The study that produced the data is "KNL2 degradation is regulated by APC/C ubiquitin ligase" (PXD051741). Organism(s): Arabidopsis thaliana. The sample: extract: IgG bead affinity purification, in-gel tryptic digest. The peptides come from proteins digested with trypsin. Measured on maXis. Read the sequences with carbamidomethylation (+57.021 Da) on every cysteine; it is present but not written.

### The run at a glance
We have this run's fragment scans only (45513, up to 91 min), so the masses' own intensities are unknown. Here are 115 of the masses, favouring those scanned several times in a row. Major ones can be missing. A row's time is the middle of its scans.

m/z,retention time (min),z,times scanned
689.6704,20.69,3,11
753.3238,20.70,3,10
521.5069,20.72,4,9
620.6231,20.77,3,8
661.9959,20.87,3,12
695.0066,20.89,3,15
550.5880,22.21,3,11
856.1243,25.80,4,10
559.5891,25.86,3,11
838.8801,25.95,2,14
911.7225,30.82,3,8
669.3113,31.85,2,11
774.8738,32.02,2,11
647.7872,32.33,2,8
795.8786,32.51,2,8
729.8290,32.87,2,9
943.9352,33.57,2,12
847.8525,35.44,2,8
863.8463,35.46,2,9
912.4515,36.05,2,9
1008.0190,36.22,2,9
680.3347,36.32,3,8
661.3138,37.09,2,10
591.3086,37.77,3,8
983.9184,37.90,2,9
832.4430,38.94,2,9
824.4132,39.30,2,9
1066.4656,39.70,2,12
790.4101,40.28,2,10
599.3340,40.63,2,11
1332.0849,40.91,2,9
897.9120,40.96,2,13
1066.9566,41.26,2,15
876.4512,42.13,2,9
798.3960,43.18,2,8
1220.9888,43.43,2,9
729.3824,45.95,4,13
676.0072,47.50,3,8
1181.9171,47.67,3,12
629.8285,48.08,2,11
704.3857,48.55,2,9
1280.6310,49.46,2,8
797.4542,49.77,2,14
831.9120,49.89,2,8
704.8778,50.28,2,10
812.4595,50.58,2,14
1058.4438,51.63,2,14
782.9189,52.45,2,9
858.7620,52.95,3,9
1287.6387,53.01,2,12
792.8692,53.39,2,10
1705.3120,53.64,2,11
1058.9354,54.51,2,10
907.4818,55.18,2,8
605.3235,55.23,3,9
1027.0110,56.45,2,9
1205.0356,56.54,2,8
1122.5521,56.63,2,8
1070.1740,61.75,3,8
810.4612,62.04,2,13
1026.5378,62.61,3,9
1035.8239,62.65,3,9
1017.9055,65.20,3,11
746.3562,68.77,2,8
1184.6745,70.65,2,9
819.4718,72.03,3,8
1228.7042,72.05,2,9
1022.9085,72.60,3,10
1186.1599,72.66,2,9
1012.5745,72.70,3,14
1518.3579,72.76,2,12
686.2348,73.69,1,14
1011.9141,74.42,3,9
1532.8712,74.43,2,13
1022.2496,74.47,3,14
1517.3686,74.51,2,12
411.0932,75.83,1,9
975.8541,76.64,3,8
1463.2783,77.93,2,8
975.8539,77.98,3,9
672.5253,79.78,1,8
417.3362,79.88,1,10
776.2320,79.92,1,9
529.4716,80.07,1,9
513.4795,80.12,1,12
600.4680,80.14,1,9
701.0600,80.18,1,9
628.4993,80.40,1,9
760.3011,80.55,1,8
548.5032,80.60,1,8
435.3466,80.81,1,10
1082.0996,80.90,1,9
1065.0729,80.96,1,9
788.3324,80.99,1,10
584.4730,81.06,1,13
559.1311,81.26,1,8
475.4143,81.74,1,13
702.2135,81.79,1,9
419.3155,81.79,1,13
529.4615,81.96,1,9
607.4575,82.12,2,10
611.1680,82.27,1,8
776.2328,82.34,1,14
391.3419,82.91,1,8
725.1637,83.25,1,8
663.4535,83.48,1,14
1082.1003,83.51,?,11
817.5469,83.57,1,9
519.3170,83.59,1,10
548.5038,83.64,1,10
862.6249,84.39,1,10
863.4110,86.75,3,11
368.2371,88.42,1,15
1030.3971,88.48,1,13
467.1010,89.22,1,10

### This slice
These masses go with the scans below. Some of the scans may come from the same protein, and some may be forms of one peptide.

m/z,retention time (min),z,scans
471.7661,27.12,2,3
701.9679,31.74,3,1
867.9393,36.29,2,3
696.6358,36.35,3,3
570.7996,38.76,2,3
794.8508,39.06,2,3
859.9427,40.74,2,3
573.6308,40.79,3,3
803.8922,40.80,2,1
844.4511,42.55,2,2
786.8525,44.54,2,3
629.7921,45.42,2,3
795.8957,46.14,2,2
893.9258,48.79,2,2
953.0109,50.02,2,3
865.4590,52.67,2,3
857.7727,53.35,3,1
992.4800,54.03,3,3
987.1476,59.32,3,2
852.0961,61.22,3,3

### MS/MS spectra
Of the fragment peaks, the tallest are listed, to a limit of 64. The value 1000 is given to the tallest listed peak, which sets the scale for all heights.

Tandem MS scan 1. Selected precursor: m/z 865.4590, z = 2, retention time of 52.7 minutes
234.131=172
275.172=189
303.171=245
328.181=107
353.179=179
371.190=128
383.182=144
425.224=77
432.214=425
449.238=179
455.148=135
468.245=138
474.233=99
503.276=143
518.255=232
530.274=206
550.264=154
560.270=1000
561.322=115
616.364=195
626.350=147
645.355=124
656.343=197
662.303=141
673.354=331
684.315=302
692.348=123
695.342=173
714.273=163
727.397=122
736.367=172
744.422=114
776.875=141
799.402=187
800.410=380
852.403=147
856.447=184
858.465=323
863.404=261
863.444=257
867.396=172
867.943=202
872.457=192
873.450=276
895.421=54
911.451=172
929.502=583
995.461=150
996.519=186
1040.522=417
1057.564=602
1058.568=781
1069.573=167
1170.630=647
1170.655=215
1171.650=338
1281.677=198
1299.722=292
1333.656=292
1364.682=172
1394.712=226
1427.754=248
Best candidate: (+42.01)-LFEQIQANQLENLK
Estimated probability: 0.90
Lower-ranked matches: -
Annotated peaks:
275.172: a2
303.171: b2
353.179: int(EQI-H2O)
371.190: int(EQI)
432.214: b3
503.276: y4
560.270: b4
616.364: y5
645.355: a5
673.354: b5
727.397: y6-NH3
744.422: y6
856.447: prec-H2O++
858.465: y7
872.457: b7
929.502: y8
1040.522: y9-NH3
1057.564: y9
1058.568: y9 isotope
1170.655: y10
1281.677: y11-NH3
1427.754: y12

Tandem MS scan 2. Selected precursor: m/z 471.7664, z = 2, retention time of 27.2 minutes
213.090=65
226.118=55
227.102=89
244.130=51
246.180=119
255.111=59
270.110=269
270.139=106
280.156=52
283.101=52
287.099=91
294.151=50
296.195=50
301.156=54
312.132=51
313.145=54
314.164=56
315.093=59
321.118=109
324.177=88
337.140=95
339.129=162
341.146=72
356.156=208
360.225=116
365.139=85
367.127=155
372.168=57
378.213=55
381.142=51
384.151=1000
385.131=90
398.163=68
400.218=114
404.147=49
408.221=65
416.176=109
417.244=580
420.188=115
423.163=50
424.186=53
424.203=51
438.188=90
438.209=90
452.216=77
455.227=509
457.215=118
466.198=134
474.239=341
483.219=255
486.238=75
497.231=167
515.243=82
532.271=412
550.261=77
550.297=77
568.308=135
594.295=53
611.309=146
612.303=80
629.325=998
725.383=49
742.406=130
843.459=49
Best candidate: VTLPDGNVK
Estimated probability: 0.99
Lower-ranked matches: -
Annotated peaks:
246.180: y2
270.110: int(PDG)
287.099: int(DGN)
296.195: b3-H2O
360.225: y3
384.151: int(PDGN)
400.218: y4-NH3
417.244: y4
483.219: int(PDGNV)
515.243: y5-NH3
532.271: y5
611.309: y6-H2O
612.303: y6-NH3
629.325: y6
725.383: y7-NH3
742.406: y7
843.459: y8

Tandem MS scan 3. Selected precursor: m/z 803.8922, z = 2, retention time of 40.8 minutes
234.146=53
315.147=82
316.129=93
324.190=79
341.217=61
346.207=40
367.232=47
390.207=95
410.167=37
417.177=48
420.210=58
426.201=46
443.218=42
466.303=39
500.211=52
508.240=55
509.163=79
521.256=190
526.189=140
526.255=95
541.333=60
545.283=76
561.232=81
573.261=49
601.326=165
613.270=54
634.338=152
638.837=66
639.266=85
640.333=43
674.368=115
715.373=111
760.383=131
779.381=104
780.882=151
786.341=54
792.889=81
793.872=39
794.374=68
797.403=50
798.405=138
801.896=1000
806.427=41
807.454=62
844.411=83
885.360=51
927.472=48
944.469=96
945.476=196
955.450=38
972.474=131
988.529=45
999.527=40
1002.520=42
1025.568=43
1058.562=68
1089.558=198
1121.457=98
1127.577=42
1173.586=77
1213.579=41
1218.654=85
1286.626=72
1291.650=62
Best candidate: WETTPM(+15.99)DIAAQISK
Estimated probability: 0.90
Lower-ranked matches: -
Annotated peaks:
234.146: y2
316.129: b2
417.177: b3
500.211: b4-H2O
545.283: y10++
1025.568: y10-CH4SO
1089.558: y10
1173.586: y11-NH3
1291.650: y12

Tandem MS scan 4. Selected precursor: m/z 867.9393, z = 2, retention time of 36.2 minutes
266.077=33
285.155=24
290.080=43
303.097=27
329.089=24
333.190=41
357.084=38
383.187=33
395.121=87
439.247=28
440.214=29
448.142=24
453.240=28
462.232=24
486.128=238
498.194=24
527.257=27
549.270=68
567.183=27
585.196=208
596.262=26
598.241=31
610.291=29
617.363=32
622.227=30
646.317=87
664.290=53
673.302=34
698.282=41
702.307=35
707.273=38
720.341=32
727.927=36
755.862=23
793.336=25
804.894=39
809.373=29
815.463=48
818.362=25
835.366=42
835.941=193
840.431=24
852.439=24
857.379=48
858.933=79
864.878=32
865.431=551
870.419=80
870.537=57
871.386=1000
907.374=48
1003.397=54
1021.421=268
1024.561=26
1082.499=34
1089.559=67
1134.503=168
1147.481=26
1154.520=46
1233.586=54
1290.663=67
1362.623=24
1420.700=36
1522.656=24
Best candidate: KWETTPM(+15.99)DIAAQISK
Estimated probability: 0.60
Lower-ranked matches: -
Annotated peaks:
527.257: b4-H2O
617.363: y6
646.317: b5
835.941: prec-CH4SO++
858.933: prec-H2O++
1089.559: y10
1420.700: y13

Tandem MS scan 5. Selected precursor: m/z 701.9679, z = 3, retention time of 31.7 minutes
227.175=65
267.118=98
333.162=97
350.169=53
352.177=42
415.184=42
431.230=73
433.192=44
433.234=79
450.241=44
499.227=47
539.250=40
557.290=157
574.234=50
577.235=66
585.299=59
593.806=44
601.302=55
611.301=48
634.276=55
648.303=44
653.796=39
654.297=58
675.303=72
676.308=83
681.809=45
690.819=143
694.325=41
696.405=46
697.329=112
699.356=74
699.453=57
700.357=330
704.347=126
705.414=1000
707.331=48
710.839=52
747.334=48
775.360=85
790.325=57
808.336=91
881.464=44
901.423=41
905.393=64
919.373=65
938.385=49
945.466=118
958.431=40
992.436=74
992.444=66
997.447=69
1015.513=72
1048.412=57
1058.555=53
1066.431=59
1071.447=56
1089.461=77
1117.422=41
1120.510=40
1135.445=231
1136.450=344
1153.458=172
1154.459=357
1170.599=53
Best candidate: MYNM(+15.99)ELWQTSGHADNYK
Estimated probability: 0.70
Lower-ranked matches: -
Annotated peaks:
267.118: a2
539.250: y4
653.796: y11++
654.297: y11++ isotope
747.334: y6
905.393: y15++
992.444: y9
1120.510: y10

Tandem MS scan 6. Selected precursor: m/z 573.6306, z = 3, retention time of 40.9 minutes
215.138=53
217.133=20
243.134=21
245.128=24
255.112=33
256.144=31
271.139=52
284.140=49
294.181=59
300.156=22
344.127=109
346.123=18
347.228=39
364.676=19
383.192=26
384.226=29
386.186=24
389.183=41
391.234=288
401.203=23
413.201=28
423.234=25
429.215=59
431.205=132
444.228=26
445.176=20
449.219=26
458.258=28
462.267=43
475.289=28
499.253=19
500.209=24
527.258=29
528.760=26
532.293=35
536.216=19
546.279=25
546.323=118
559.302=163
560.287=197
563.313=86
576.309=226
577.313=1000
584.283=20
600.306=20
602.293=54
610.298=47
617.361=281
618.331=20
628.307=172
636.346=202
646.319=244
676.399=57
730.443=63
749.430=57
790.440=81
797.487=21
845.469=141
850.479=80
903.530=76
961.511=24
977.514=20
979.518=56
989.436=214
Best candidate: KWETTPMDIAAQISK
Estimated probability: 0.99
Lower-ranked matches: -
Annotated peaks:
271.139: int(AAQ)
300.156: int(TTP)
344.127: int(PMD)
347.228: y3
423.234: y8++
445.176: int(TPMD)
458.258: y4-NH3
475.289: y4
527.258: b4-H2O
546.323: y5
617.361: y6
628.307: b5-H2O
646.319: b5
730.443: y7
845.469: y8
989.436: b8

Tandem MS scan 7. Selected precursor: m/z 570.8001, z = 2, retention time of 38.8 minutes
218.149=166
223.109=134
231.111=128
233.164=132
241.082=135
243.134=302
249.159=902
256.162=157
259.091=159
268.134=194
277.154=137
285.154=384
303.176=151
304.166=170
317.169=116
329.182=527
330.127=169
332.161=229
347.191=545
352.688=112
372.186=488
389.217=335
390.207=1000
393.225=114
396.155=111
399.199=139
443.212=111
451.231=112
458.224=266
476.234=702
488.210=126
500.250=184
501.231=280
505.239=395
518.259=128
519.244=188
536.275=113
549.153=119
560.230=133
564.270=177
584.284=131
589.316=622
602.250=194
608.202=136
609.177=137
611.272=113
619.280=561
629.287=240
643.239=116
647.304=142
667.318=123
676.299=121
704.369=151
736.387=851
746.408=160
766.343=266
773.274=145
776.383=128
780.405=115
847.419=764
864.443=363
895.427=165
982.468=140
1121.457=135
Best candidate: YLQFLEEAK
Estimated probability: 0.99
Lower-ranked matches: -
Annotated peaks:
218.149: y2
249.159: a2
277.154: b2
329.182: y3-H2O
330.127: int(EEA)
347.191: y3
389.217: int(LQF)
443.212: int(LEEA)
458.224: y4-H2O
476.234: y4
518.259: int(QFLE)
519.244: int(FLEE)
589.316: y5
736.387: y6
847.419: y7-NH3
864.443: y7

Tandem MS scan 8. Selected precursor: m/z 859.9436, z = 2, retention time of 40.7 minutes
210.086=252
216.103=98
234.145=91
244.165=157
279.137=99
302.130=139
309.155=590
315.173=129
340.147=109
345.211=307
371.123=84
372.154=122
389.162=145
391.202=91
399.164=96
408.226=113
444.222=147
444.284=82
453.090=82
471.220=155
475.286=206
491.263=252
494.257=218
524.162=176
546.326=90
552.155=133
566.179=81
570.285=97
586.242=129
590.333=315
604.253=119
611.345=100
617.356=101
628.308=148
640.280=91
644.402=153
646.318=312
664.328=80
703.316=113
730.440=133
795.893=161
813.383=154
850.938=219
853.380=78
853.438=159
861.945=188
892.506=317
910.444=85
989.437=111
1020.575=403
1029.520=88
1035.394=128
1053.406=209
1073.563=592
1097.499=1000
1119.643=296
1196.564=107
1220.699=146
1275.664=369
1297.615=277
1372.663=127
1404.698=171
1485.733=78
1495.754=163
Same neutral mass as scan 6, in a different charge state and at about the same time. Shared peaks include scan 6's b5, b8, y4, y5, y6 and y7.
Best candidate: KWETTPMDIAAQISK
Estimated probability: 0.99
Lower-ranked matches: -
Annotated peaks:
234.145: y2
444.222: b3
475.286: y4
546.326: y5
617.356: y6
628.308: b5-H2O
646.318: b5
730.440: y7
795.893: y14++
850.938: prec-H2O++
989.437: b8
1073.563: y10
1275.664: y12
1372.663: b12
1404.698: y13
1485.733: b13

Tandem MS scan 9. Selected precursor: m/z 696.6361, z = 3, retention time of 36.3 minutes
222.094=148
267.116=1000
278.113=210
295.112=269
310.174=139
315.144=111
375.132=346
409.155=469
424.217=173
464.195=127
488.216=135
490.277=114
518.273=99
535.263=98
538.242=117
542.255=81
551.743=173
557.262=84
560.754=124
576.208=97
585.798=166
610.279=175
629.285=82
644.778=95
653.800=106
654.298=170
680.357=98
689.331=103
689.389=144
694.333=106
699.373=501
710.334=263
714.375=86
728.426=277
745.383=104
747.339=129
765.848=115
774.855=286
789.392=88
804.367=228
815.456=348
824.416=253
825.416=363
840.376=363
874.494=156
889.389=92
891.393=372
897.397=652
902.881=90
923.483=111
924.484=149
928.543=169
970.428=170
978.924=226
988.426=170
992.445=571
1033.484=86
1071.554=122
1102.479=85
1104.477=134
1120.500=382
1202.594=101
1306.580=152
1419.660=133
Best candidate: MYNMELWQTSGHADNYK
Estimated probability: 0.99
Lower-ranked matches: -
Annotated peaks:
267.116: a2
278.113: int(YN)
295.112: b2
310.174: y2
315.144: int(WQ)
375.132: int(NME)
409.155: b3
424.217: y3
488.216: y9-NH3++
551.743: y10-H2O++
560.754: y10++
610.279: y5
644.778: y11-H2O++
653.800: y11++
654.298: y11++ isotope
710.334: y12++
747.339: y6
765.848: y13-H2O++
774.855: y13++
804.367: y7
840.376: y14++
891.393: y8
897.397: y15++
970.428: y16-NH3++
978.924: y16++
992.445: y9
1102.479: y10-H2O
1120.500: y10
1306.580: y11
1419.660: y12

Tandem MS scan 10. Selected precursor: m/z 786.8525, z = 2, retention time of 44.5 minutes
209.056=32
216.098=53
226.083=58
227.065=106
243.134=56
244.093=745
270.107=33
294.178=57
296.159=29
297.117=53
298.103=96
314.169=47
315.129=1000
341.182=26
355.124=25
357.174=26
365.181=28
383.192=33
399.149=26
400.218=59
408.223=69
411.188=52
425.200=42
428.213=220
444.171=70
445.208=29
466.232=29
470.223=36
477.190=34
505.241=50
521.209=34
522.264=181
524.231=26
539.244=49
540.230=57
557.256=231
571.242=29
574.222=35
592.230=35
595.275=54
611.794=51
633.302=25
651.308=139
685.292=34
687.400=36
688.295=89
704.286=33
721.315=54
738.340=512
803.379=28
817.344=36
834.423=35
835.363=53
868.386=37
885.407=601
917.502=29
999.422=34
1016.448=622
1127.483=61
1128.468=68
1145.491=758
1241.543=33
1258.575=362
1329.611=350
Best candidate: DQALEMFSENNFK
Estimated probability: 0.99
Lower-ranked matches: -
Annotated peaks:
216.098: a2
226.083: b2-H2O
227.065: b2-NH3
243.134: int(LE)
244.093: b2
294.178: y2
296.159: int(ALE-H2O)
297.117: b3-H2O
298.103: b3-NH3
314.169: int(ALE)
315.129: b3
400.218: a4
408.223: y3
411.188: b4-NH3
428.213: b4
445.208: int(ALEM)
505.241: y4-NH3
522.264: y4
539.244: b5-H2O
540.230: b5-NH3
557.256: b5
633.302: y5-H2O
651.308: y5
688.295: b6
721.315: y6-NH3
738.340: y6
835.363: b7
868.386: y7-NH3
885.407: y7
999.422: y8-NH3
1016.448: y8
1127.483: y9-H2O
1128.468: y9-NH3
1145.491: y9
1241.543: y10-NH3
1258.575: y10
1329.611: y11

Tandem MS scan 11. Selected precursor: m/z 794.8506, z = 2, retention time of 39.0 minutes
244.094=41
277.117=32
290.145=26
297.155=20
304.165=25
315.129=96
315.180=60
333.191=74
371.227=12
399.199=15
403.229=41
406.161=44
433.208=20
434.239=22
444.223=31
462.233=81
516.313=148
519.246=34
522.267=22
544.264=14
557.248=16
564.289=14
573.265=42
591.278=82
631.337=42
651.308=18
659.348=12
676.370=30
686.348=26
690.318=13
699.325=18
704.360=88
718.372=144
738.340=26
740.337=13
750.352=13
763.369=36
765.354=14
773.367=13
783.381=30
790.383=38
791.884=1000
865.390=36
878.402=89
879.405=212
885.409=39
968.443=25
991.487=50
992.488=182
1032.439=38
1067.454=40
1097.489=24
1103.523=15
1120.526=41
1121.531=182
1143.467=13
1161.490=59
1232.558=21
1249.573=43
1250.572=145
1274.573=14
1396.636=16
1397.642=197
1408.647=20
Relative to scan 10, this peptide measures about 16.00 Da heavier. The peaks in common include that scan's b2, b3, b5, y4, y5, y6 and y7. Moved by the same mass: that scan's y8 to 1032.439, y9 to 1161.490, y10 to 1274.573.
Best candidate: DQALEM(+15.99)FSENNFK
Estimated probability: 0.90
Lower-ranked matches: -
Annotated peaks:
244.094: b2
315.129: b3
522.267: y4
557.248: b5
651.308: y5
738.340: y6
885.409: y7
968.443: y8-CH4SO
1032.439: y8
1097.489: y9-CH4SO
1143.467: y9-H2O
1161.490: y9
1274.573: y10

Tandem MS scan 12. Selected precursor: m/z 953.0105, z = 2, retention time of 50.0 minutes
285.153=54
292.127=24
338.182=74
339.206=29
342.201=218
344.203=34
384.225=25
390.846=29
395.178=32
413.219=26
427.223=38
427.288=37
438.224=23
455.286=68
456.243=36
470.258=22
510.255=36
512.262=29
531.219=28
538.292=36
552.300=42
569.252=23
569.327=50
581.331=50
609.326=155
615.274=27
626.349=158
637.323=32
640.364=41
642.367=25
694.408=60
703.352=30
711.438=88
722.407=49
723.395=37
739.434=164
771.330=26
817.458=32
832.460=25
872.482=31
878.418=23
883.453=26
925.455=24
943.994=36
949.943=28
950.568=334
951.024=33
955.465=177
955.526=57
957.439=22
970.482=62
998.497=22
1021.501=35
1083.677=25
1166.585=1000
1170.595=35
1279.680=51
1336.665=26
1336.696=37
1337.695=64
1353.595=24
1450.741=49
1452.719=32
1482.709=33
Best candidate: VELINGLPADMTITVYR
Estimated probability: 0.99
Lower-ranked matches: -
Annotated peaks:
285.153: int(ING)
338.182: y2
342.201: b3
427.288: a4
455.286: b4
470.258: int(ELIN)
538.292: y4
552.300: b5-NH3
569.327: b5
609.326: b6-NH3
626.349: b6
711.438: a7
722.407: b7-NH3
739.434: b7
943.994: prec-H2O++
998.497: y8
1166.585: y10
1279.680: y11
1336.696: y12
1450.741: y13

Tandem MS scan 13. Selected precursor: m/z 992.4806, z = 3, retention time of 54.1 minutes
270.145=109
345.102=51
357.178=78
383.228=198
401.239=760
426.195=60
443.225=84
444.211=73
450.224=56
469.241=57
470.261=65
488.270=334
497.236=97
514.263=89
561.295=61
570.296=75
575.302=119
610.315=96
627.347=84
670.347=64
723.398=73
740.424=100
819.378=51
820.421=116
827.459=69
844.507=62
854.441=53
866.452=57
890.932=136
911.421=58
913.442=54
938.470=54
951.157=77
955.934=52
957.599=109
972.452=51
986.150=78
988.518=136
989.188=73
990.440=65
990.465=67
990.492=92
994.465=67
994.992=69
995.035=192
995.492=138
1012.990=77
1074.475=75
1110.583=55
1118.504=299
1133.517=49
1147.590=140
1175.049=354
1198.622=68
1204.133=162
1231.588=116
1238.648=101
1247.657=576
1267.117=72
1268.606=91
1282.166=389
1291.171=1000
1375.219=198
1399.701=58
Best candidate: GLANSALISAVDDVLWDM(+15.99)NRPLEGDCK
Estimated probability: 0.60
Lower-ranked matches: -
Annotated peaks:
426.195: b5-NH3
443.225: b5
497.236: b6-NH3
514.263: b6
610.315: b7-NH3
627.347: b7
723.398: b8-NH3
740.424: b8
827.459: b9
1118.504: y19++
1175.049: y20++
1231.588: y21++
1267.117: y22++

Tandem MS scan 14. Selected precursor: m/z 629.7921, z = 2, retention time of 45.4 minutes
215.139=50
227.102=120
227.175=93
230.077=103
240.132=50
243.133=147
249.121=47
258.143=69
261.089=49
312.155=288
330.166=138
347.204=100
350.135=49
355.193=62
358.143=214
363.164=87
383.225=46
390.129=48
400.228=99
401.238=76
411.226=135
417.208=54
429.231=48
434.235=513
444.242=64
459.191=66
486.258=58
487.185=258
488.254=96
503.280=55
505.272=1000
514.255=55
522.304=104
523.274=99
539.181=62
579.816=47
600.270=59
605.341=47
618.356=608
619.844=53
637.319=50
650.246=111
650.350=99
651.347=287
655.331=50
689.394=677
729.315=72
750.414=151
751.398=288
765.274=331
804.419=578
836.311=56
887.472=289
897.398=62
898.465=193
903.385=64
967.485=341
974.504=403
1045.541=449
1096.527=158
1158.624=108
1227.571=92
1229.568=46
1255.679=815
Best candidate: DNMFTFNIEK
Estimated probability: 0.90
Lower-ranked matches: -
Annotated peaks:
230.077: b2
258.143: y2-H2O
486.258: y4-NH3
503.280: y4
650.350: y5
751.398: y6
898.465: y7

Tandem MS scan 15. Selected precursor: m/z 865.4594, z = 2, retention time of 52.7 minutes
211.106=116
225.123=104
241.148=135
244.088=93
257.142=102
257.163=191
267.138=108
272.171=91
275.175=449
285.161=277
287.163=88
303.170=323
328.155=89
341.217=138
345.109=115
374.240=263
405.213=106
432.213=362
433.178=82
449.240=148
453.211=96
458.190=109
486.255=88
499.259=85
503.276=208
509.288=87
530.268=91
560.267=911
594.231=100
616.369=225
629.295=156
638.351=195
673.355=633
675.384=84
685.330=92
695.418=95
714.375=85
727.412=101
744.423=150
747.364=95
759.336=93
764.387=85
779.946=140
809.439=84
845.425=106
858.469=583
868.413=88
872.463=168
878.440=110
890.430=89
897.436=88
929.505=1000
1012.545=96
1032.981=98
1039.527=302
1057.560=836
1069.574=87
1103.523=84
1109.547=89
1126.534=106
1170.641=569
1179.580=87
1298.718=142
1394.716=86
Same precursor as scan 1 and at about the same time. Recurring here: that scan's b7, y4, y5, y6, y7, y8, y9 and y10.
Best candidate: (+42.01)-LFEQIQANQLENLK
Estimated probability: 0.90
Lower-ranked matches: -
Annotated peaks:
275.175: a2
285.161: b2-H2O
303.170: b2
374.240: y3
432.213: b3
486.255: y4-NH3
503.276: y4
560.267: b4
616.369: y5
673.355: b5
714.375: y12++
744.423: y6
858.469: y7
872.463: b7
929.505: y8
1057.560: y9
1170.641: y10
1298.718: y11

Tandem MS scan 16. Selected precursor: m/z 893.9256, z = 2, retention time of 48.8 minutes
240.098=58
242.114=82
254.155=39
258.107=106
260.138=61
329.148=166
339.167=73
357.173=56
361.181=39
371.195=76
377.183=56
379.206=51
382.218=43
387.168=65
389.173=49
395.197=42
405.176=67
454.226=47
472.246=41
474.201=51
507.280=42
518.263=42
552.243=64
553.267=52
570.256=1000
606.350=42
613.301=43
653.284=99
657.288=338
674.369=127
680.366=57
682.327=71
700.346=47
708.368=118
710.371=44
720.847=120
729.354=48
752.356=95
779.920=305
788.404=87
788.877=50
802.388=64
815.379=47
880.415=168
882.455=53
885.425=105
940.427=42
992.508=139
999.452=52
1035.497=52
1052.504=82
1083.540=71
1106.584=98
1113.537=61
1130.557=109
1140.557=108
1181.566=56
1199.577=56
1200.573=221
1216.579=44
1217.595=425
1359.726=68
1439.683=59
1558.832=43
Best candidate: QELFFSHQLSPGSYF
Estimated probability: 0.99
Lower-ranked matches: -
Annotated peaks:
240.098: b2-H2O
242.114: int(SPG)
258.107: b2
329.148: y2
371.195: b3
379.206: int(HQL)
405.176: int(PGSY)
518.263: b4
552.243: y5-H2O
570.256: y5
657.288: y6
720.847: b13-H2O++
752.356: b6
802.388: b14-H2O++
880.415: y8-H2O
885.425: prec-NH3++
999.452: b8-H2O
1035.497: y9
1113.537: b9-NH3
1130.557: b9
1199.577: b10-H2O
1200.573: b10-NH3
1217.595: b10

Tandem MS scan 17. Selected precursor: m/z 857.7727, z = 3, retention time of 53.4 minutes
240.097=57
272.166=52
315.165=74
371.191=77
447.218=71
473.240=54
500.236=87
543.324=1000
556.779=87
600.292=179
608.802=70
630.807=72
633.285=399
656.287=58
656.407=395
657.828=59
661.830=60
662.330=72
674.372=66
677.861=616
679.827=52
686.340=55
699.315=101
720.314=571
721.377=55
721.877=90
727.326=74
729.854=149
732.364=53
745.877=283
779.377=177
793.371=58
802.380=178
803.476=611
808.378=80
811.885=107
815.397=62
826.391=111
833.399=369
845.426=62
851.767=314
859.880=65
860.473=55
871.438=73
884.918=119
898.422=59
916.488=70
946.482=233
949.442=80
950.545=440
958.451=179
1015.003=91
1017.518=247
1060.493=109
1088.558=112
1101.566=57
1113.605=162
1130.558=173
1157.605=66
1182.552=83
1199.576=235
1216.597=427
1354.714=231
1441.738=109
Compared with scan 16, the neutral mass is about 784.46 Da heavier. Recurring here: scan 16's b3 and b9. Moved by the same mass: scan 16's y2 to 1113.605 (y9 here), y5 to 1354.714 (y12 here), y6 to 1441.738 (y13 here).
Best candidate: QELFFSHQLSPGSYFFLPLGTR
Estimated probability: 0.98
Lower-ranked matches: -
Annotated peaks:
240.097: b2-H2O
272.166: y5++
371.191: b3
500.236: b8-H2O++
543.324: y5
556.779: b9-H2O++
600.292: b10-H2O++
656.407: y6
657.828: b11++
677.861: y12++
686.340: b12++
699.315: int(PGSYFF)
721.377: y13++
721.877: y13++ isotope
729.854: b13++
802.380: b14-H2O++
803.476: y7
851.767: prec-H2O+++
884.918: b15++
949.442: b16-H2O++
950.545: y8
958.451: b16++
1015.003: b17++
1113.605: y9
1130.558: b9
1157.605: y20++
1199.576: b10-H2O
1354.714: y12
1441.738: y13
Looks chimeric with: SINPDEAVAYGAAVQAAILSGEGNEK (3+, m/z 858.76): b3 315.165, y4 447.218, y6 633.285, b6 656.287, y7 720.314, b7 727.326, b8 826.391, y8 833.399, y9 946.482, y10 1017.518, b10 1060.493, y11 1088.558

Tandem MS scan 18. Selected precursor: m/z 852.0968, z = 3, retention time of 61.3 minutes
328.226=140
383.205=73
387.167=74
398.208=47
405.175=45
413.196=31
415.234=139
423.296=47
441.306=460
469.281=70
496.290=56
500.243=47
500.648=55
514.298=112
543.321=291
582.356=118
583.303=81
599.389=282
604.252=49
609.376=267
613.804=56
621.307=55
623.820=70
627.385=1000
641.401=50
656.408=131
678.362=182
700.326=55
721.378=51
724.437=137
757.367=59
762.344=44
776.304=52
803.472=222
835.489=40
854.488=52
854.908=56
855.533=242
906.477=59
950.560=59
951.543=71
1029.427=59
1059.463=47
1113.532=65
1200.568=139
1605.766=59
Against scan 17, this peptide measures about 17.03 Da lighter. Shared peaks include that scan's y5, y6, y7 and y13++. Shifted by that mass: scan 17's b9 to 1113.532.
Best candidate: (-17.03)-QELFFSHQLSPGSYFFLPLGTR
Estimated probability: 0.90
Lower-ranked matches: -
Annotated peaks:
543.321: y5
656.408: y6
721.378: y13++
803.472: y7
1113.532: b9
1200.568: b10

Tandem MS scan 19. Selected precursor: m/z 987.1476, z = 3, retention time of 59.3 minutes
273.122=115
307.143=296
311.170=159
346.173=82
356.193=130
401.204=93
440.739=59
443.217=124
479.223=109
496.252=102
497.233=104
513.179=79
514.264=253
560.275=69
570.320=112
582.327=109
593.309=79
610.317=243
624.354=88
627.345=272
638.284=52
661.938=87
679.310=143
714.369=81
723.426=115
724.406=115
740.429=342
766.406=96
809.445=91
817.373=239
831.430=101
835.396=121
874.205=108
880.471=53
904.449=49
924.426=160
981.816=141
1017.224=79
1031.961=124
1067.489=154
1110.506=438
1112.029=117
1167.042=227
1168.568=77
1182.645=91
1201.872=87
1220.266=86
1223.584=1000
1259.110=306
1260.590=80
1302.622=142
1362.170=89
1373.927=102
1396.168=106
Best candidate: GLANSALISAVDDVLWDMNRPLEGDCK
Estimated probability: 0.90
Lower-ranked matches: -
Annotated peaks:
307.143: y2
356.193: b4
479.223: y8-NH3++
496.252: b6-H2O
497.233: b6-NH3
514.264: b6
610.317: b7-NH3
627.345: b7
740.429: b8
809.445: b9-H2O
817.373: y13++
924.426: y15++
1110.506: y19++
1167.042: y20++
1223.584: y21++
1259.110: y22++
1302.622: y23++

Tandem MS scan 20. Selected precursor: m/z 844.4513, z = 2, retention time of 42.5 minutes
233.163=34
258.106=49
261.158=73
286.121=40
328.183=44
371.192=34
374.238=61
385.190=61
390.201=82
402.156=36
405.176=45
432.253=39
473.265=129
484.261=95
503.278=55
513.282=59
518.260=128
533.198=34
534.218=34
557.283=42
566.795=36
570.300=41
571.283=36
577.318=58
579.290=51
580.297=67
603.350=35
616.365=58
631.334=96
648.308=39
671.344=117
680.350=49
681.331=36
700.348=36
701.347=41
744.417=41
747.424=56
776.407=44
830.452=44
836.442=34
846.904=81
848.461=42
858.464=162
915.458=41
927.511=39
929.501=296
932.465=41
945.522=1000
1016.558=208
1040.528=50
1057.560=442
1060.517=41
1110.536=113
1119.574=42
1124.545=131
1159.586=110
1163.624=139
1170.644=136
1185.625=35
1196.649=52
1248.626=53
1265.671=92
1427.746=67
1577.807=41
Relative to scan 1, this peptide measures about 42.02 Da lighter. Shared peaks include that scan's y4, y5, y6, y7, y8, y9, y10 and y12. Shifted by that mass: that scan's b2 to 261.158, b3 to 390.201, b4 to 518.260.
Best candidate: LFEQIQANQLENLK
Estimated probability: 0.99
Lower-ranked matches: -
Annotated peaks:
233.163: a2
261.158: b2
371.192: int(EQI)
374.238: y3
390.201: b3
405.176: int(FEQ)
503.278: y4
518.260: b4
577.318: y10-NH3++
616.365: y5
744.417: y6
858.464: y7
929.501: y8
1040.528: y9-NH3
1057.560: y9
1170.644: y10
1185.625: b10
1427.746: y12

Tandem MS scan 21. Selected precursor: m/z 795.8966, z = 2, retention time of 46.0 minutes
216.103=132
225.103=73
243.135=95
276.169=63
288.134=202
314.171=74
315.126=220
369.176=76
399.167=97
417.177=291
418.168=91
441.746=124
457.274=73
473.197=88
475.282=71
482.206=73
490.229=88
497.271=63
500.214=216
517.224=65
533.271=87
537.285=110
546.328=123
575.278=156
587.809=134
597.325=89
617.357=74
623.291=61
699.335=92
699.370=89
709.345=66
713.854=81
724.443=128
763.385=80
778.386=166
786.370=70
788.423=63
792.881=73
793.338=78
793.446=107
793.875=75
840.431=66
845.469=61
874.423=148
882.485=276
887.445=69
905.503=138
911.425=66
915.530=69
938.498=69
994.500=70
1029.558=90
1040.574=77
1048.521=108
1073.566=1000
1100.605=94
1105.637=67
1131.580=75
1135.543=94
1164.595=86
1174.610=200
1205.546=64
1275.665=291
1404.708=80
Compared with scan 3, this peptide measures about 15.99 Da lighter. Shared peaks include that scan's b3. Moved by the same mass, divided by the ion's charge: scan 3's y10 to 1073.566, y10++ to 537.285, y12 to 1275.665.
Best candidate: WETTPMDIAAQISK
Estimated probability: 0.99
Lower-ranked matches: -
Annotated peaks:
288.134: a2
399.167: b3-H2O
417.177: b3
457.274: y4-H2O
475.282: y4
500.214: b4-H2O
537.285: y10++
546.328: y5
587.809: y11++
617.357: y6
845.469: y8
1073.566: y10
1174.610: y11
1275.665: y12
1404.708: y13

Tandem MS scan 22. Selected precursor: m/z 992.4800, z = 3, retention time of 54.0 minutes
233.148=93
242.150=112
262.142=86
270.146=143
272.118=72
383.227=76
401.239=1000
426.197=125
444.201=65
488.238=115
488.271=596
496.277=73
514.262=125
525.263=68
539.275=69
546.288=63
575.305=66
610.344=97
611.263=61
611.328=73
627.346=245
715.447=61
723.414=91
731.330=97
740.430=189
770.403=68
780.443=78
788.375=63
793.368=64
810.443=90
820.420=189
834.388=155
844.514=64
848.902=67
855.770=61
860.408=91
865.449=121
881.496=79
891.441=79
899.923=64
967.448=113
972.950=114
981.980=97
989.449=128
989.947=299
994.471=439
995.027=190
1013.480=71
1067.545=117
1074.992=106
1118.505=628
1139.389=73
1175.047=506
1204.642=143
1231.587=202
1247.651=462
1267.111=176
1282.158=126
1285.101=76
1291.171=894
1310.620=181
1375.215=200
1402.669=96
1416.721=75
Compared with scan 19, this peptide measures about 16.00 Da heavier. The peaks in common include scan 19's b6, b7 and b8. Shifted by that mass, divided by the ion's charge: scan 19's y19++ to 1118.505, y20++ to 1175.047, y21++ to 1231.587, y22++ to 1267.111, y23++ to 1310.620.
Best candidate: GLANSALISAVDDVLWDM(+15.99)NRPLEGDCK
Estimated probability: 0.90
Lower-ranked matches: -
Annotated peaks:
242.150: b3
426.197: b5-NH3
514.262: b6
627.346: b7
740.430: b8
810.443: b9-NH3
1074.992: y18++
1118.505: y19++
1175.047: y20++
1231.587: y21++
1267.111: y22++
1310.620: y23++

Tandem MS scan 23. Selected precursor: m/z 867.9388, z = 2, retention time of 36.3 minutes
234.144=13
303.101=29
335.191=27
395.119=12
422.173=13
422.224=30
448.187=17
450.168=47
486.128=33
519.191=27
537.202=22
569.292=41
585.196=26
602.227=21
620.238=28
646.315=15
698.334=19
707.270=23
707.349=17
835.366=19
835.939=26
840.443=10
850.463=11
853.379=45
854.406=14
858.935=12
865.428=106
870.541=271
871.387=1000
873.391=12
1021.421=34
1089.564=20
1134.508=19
Relative to scan 8, this peptide measures about 15.99 Da heavier. The peaks in common include scan 8's b5 and y2. Shifted by that mass: scan 8's y10 to 1089.564.
Best candidate: KWETTPM(+15.99)DIAAQISK
Estimated probability: 0.60
Lower-ranked matches: -
Annotated peaks:
234.144: y2
646.315: b5
835.939: prec-CH4SO++
858.935: prec-H2O++
873.391: b7-NH3
1089.564: y10

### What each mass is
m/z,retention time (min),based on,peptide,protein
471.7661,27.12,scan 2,VTLPDGNVK,THRRS
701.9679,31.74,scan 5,MYNM(+15.99)ELWQTSGHADNYK (uncertain),"THRRS, if the peptide is right"
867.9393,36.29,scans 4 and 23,KWETTPM(+15.99)DIAAQISK (uncertain),"THRRS, if the peptide is right"
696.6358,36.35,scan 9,MYNMELWQTSGHADNYK,THRRS
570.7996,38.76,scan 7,YLQFLEEAK,THRRS
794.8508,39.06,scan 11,DQALEM(+15.99)FSENNFK,THRRS
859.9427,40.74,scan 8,KWETTPMDIAAQISK,THRRS
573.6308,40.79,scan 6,KWETTPMDIAAQISK,THRRS
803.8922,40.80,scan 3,WETTPM(+15.99)DIAAQISK,THRRS
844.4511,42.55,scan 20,LFEQIQANQLENLK,THRRS
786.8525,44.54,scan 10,DQALEMFSENNFK,THRRS
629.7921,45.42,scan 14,DNMFTFNIEK,THRRS
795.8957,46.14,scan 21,WETTPMDIAAQISK,THRRS
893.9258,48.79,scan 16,QELFFSHQLSPGSYF,THRRS
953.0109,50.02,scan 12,VELINGLPADMTITVYR,THRRS
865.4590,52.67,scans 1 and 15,(+42.01)-LFEQIQANQLENLK,THRRS
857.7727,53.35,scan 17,QELFFSHQLSPGSYFFLPLGTR,THRRS
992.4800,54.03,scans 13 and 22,GLANSALISAVDDVLWDM(+15.99)NRPLEGDCK,THRRS
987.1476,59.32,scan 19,GLANSALISAVDDVLWDMNRPLEGDCK,THRRS
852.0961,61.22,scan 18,(-17.03)-QELFFSHQLSPGSYFFLPLGTR,THRRS

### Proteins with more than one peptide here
- Scans 1, 2, 3, 6, 7, 8, 9, 10, 11, 12, 14, 15, 16, 17, 18, 19, 20, 21 and 22: 12 peptides of Threonine--tRNA ligase, mitochondrial 1 (THRRS, O04630). These scans cover residues 55-68, 77-85, 89-130, 218-247, 305-313, 324-345 and 371-397 of its 709 residues. Scans 4, 5, 13 and 23 may belong here too.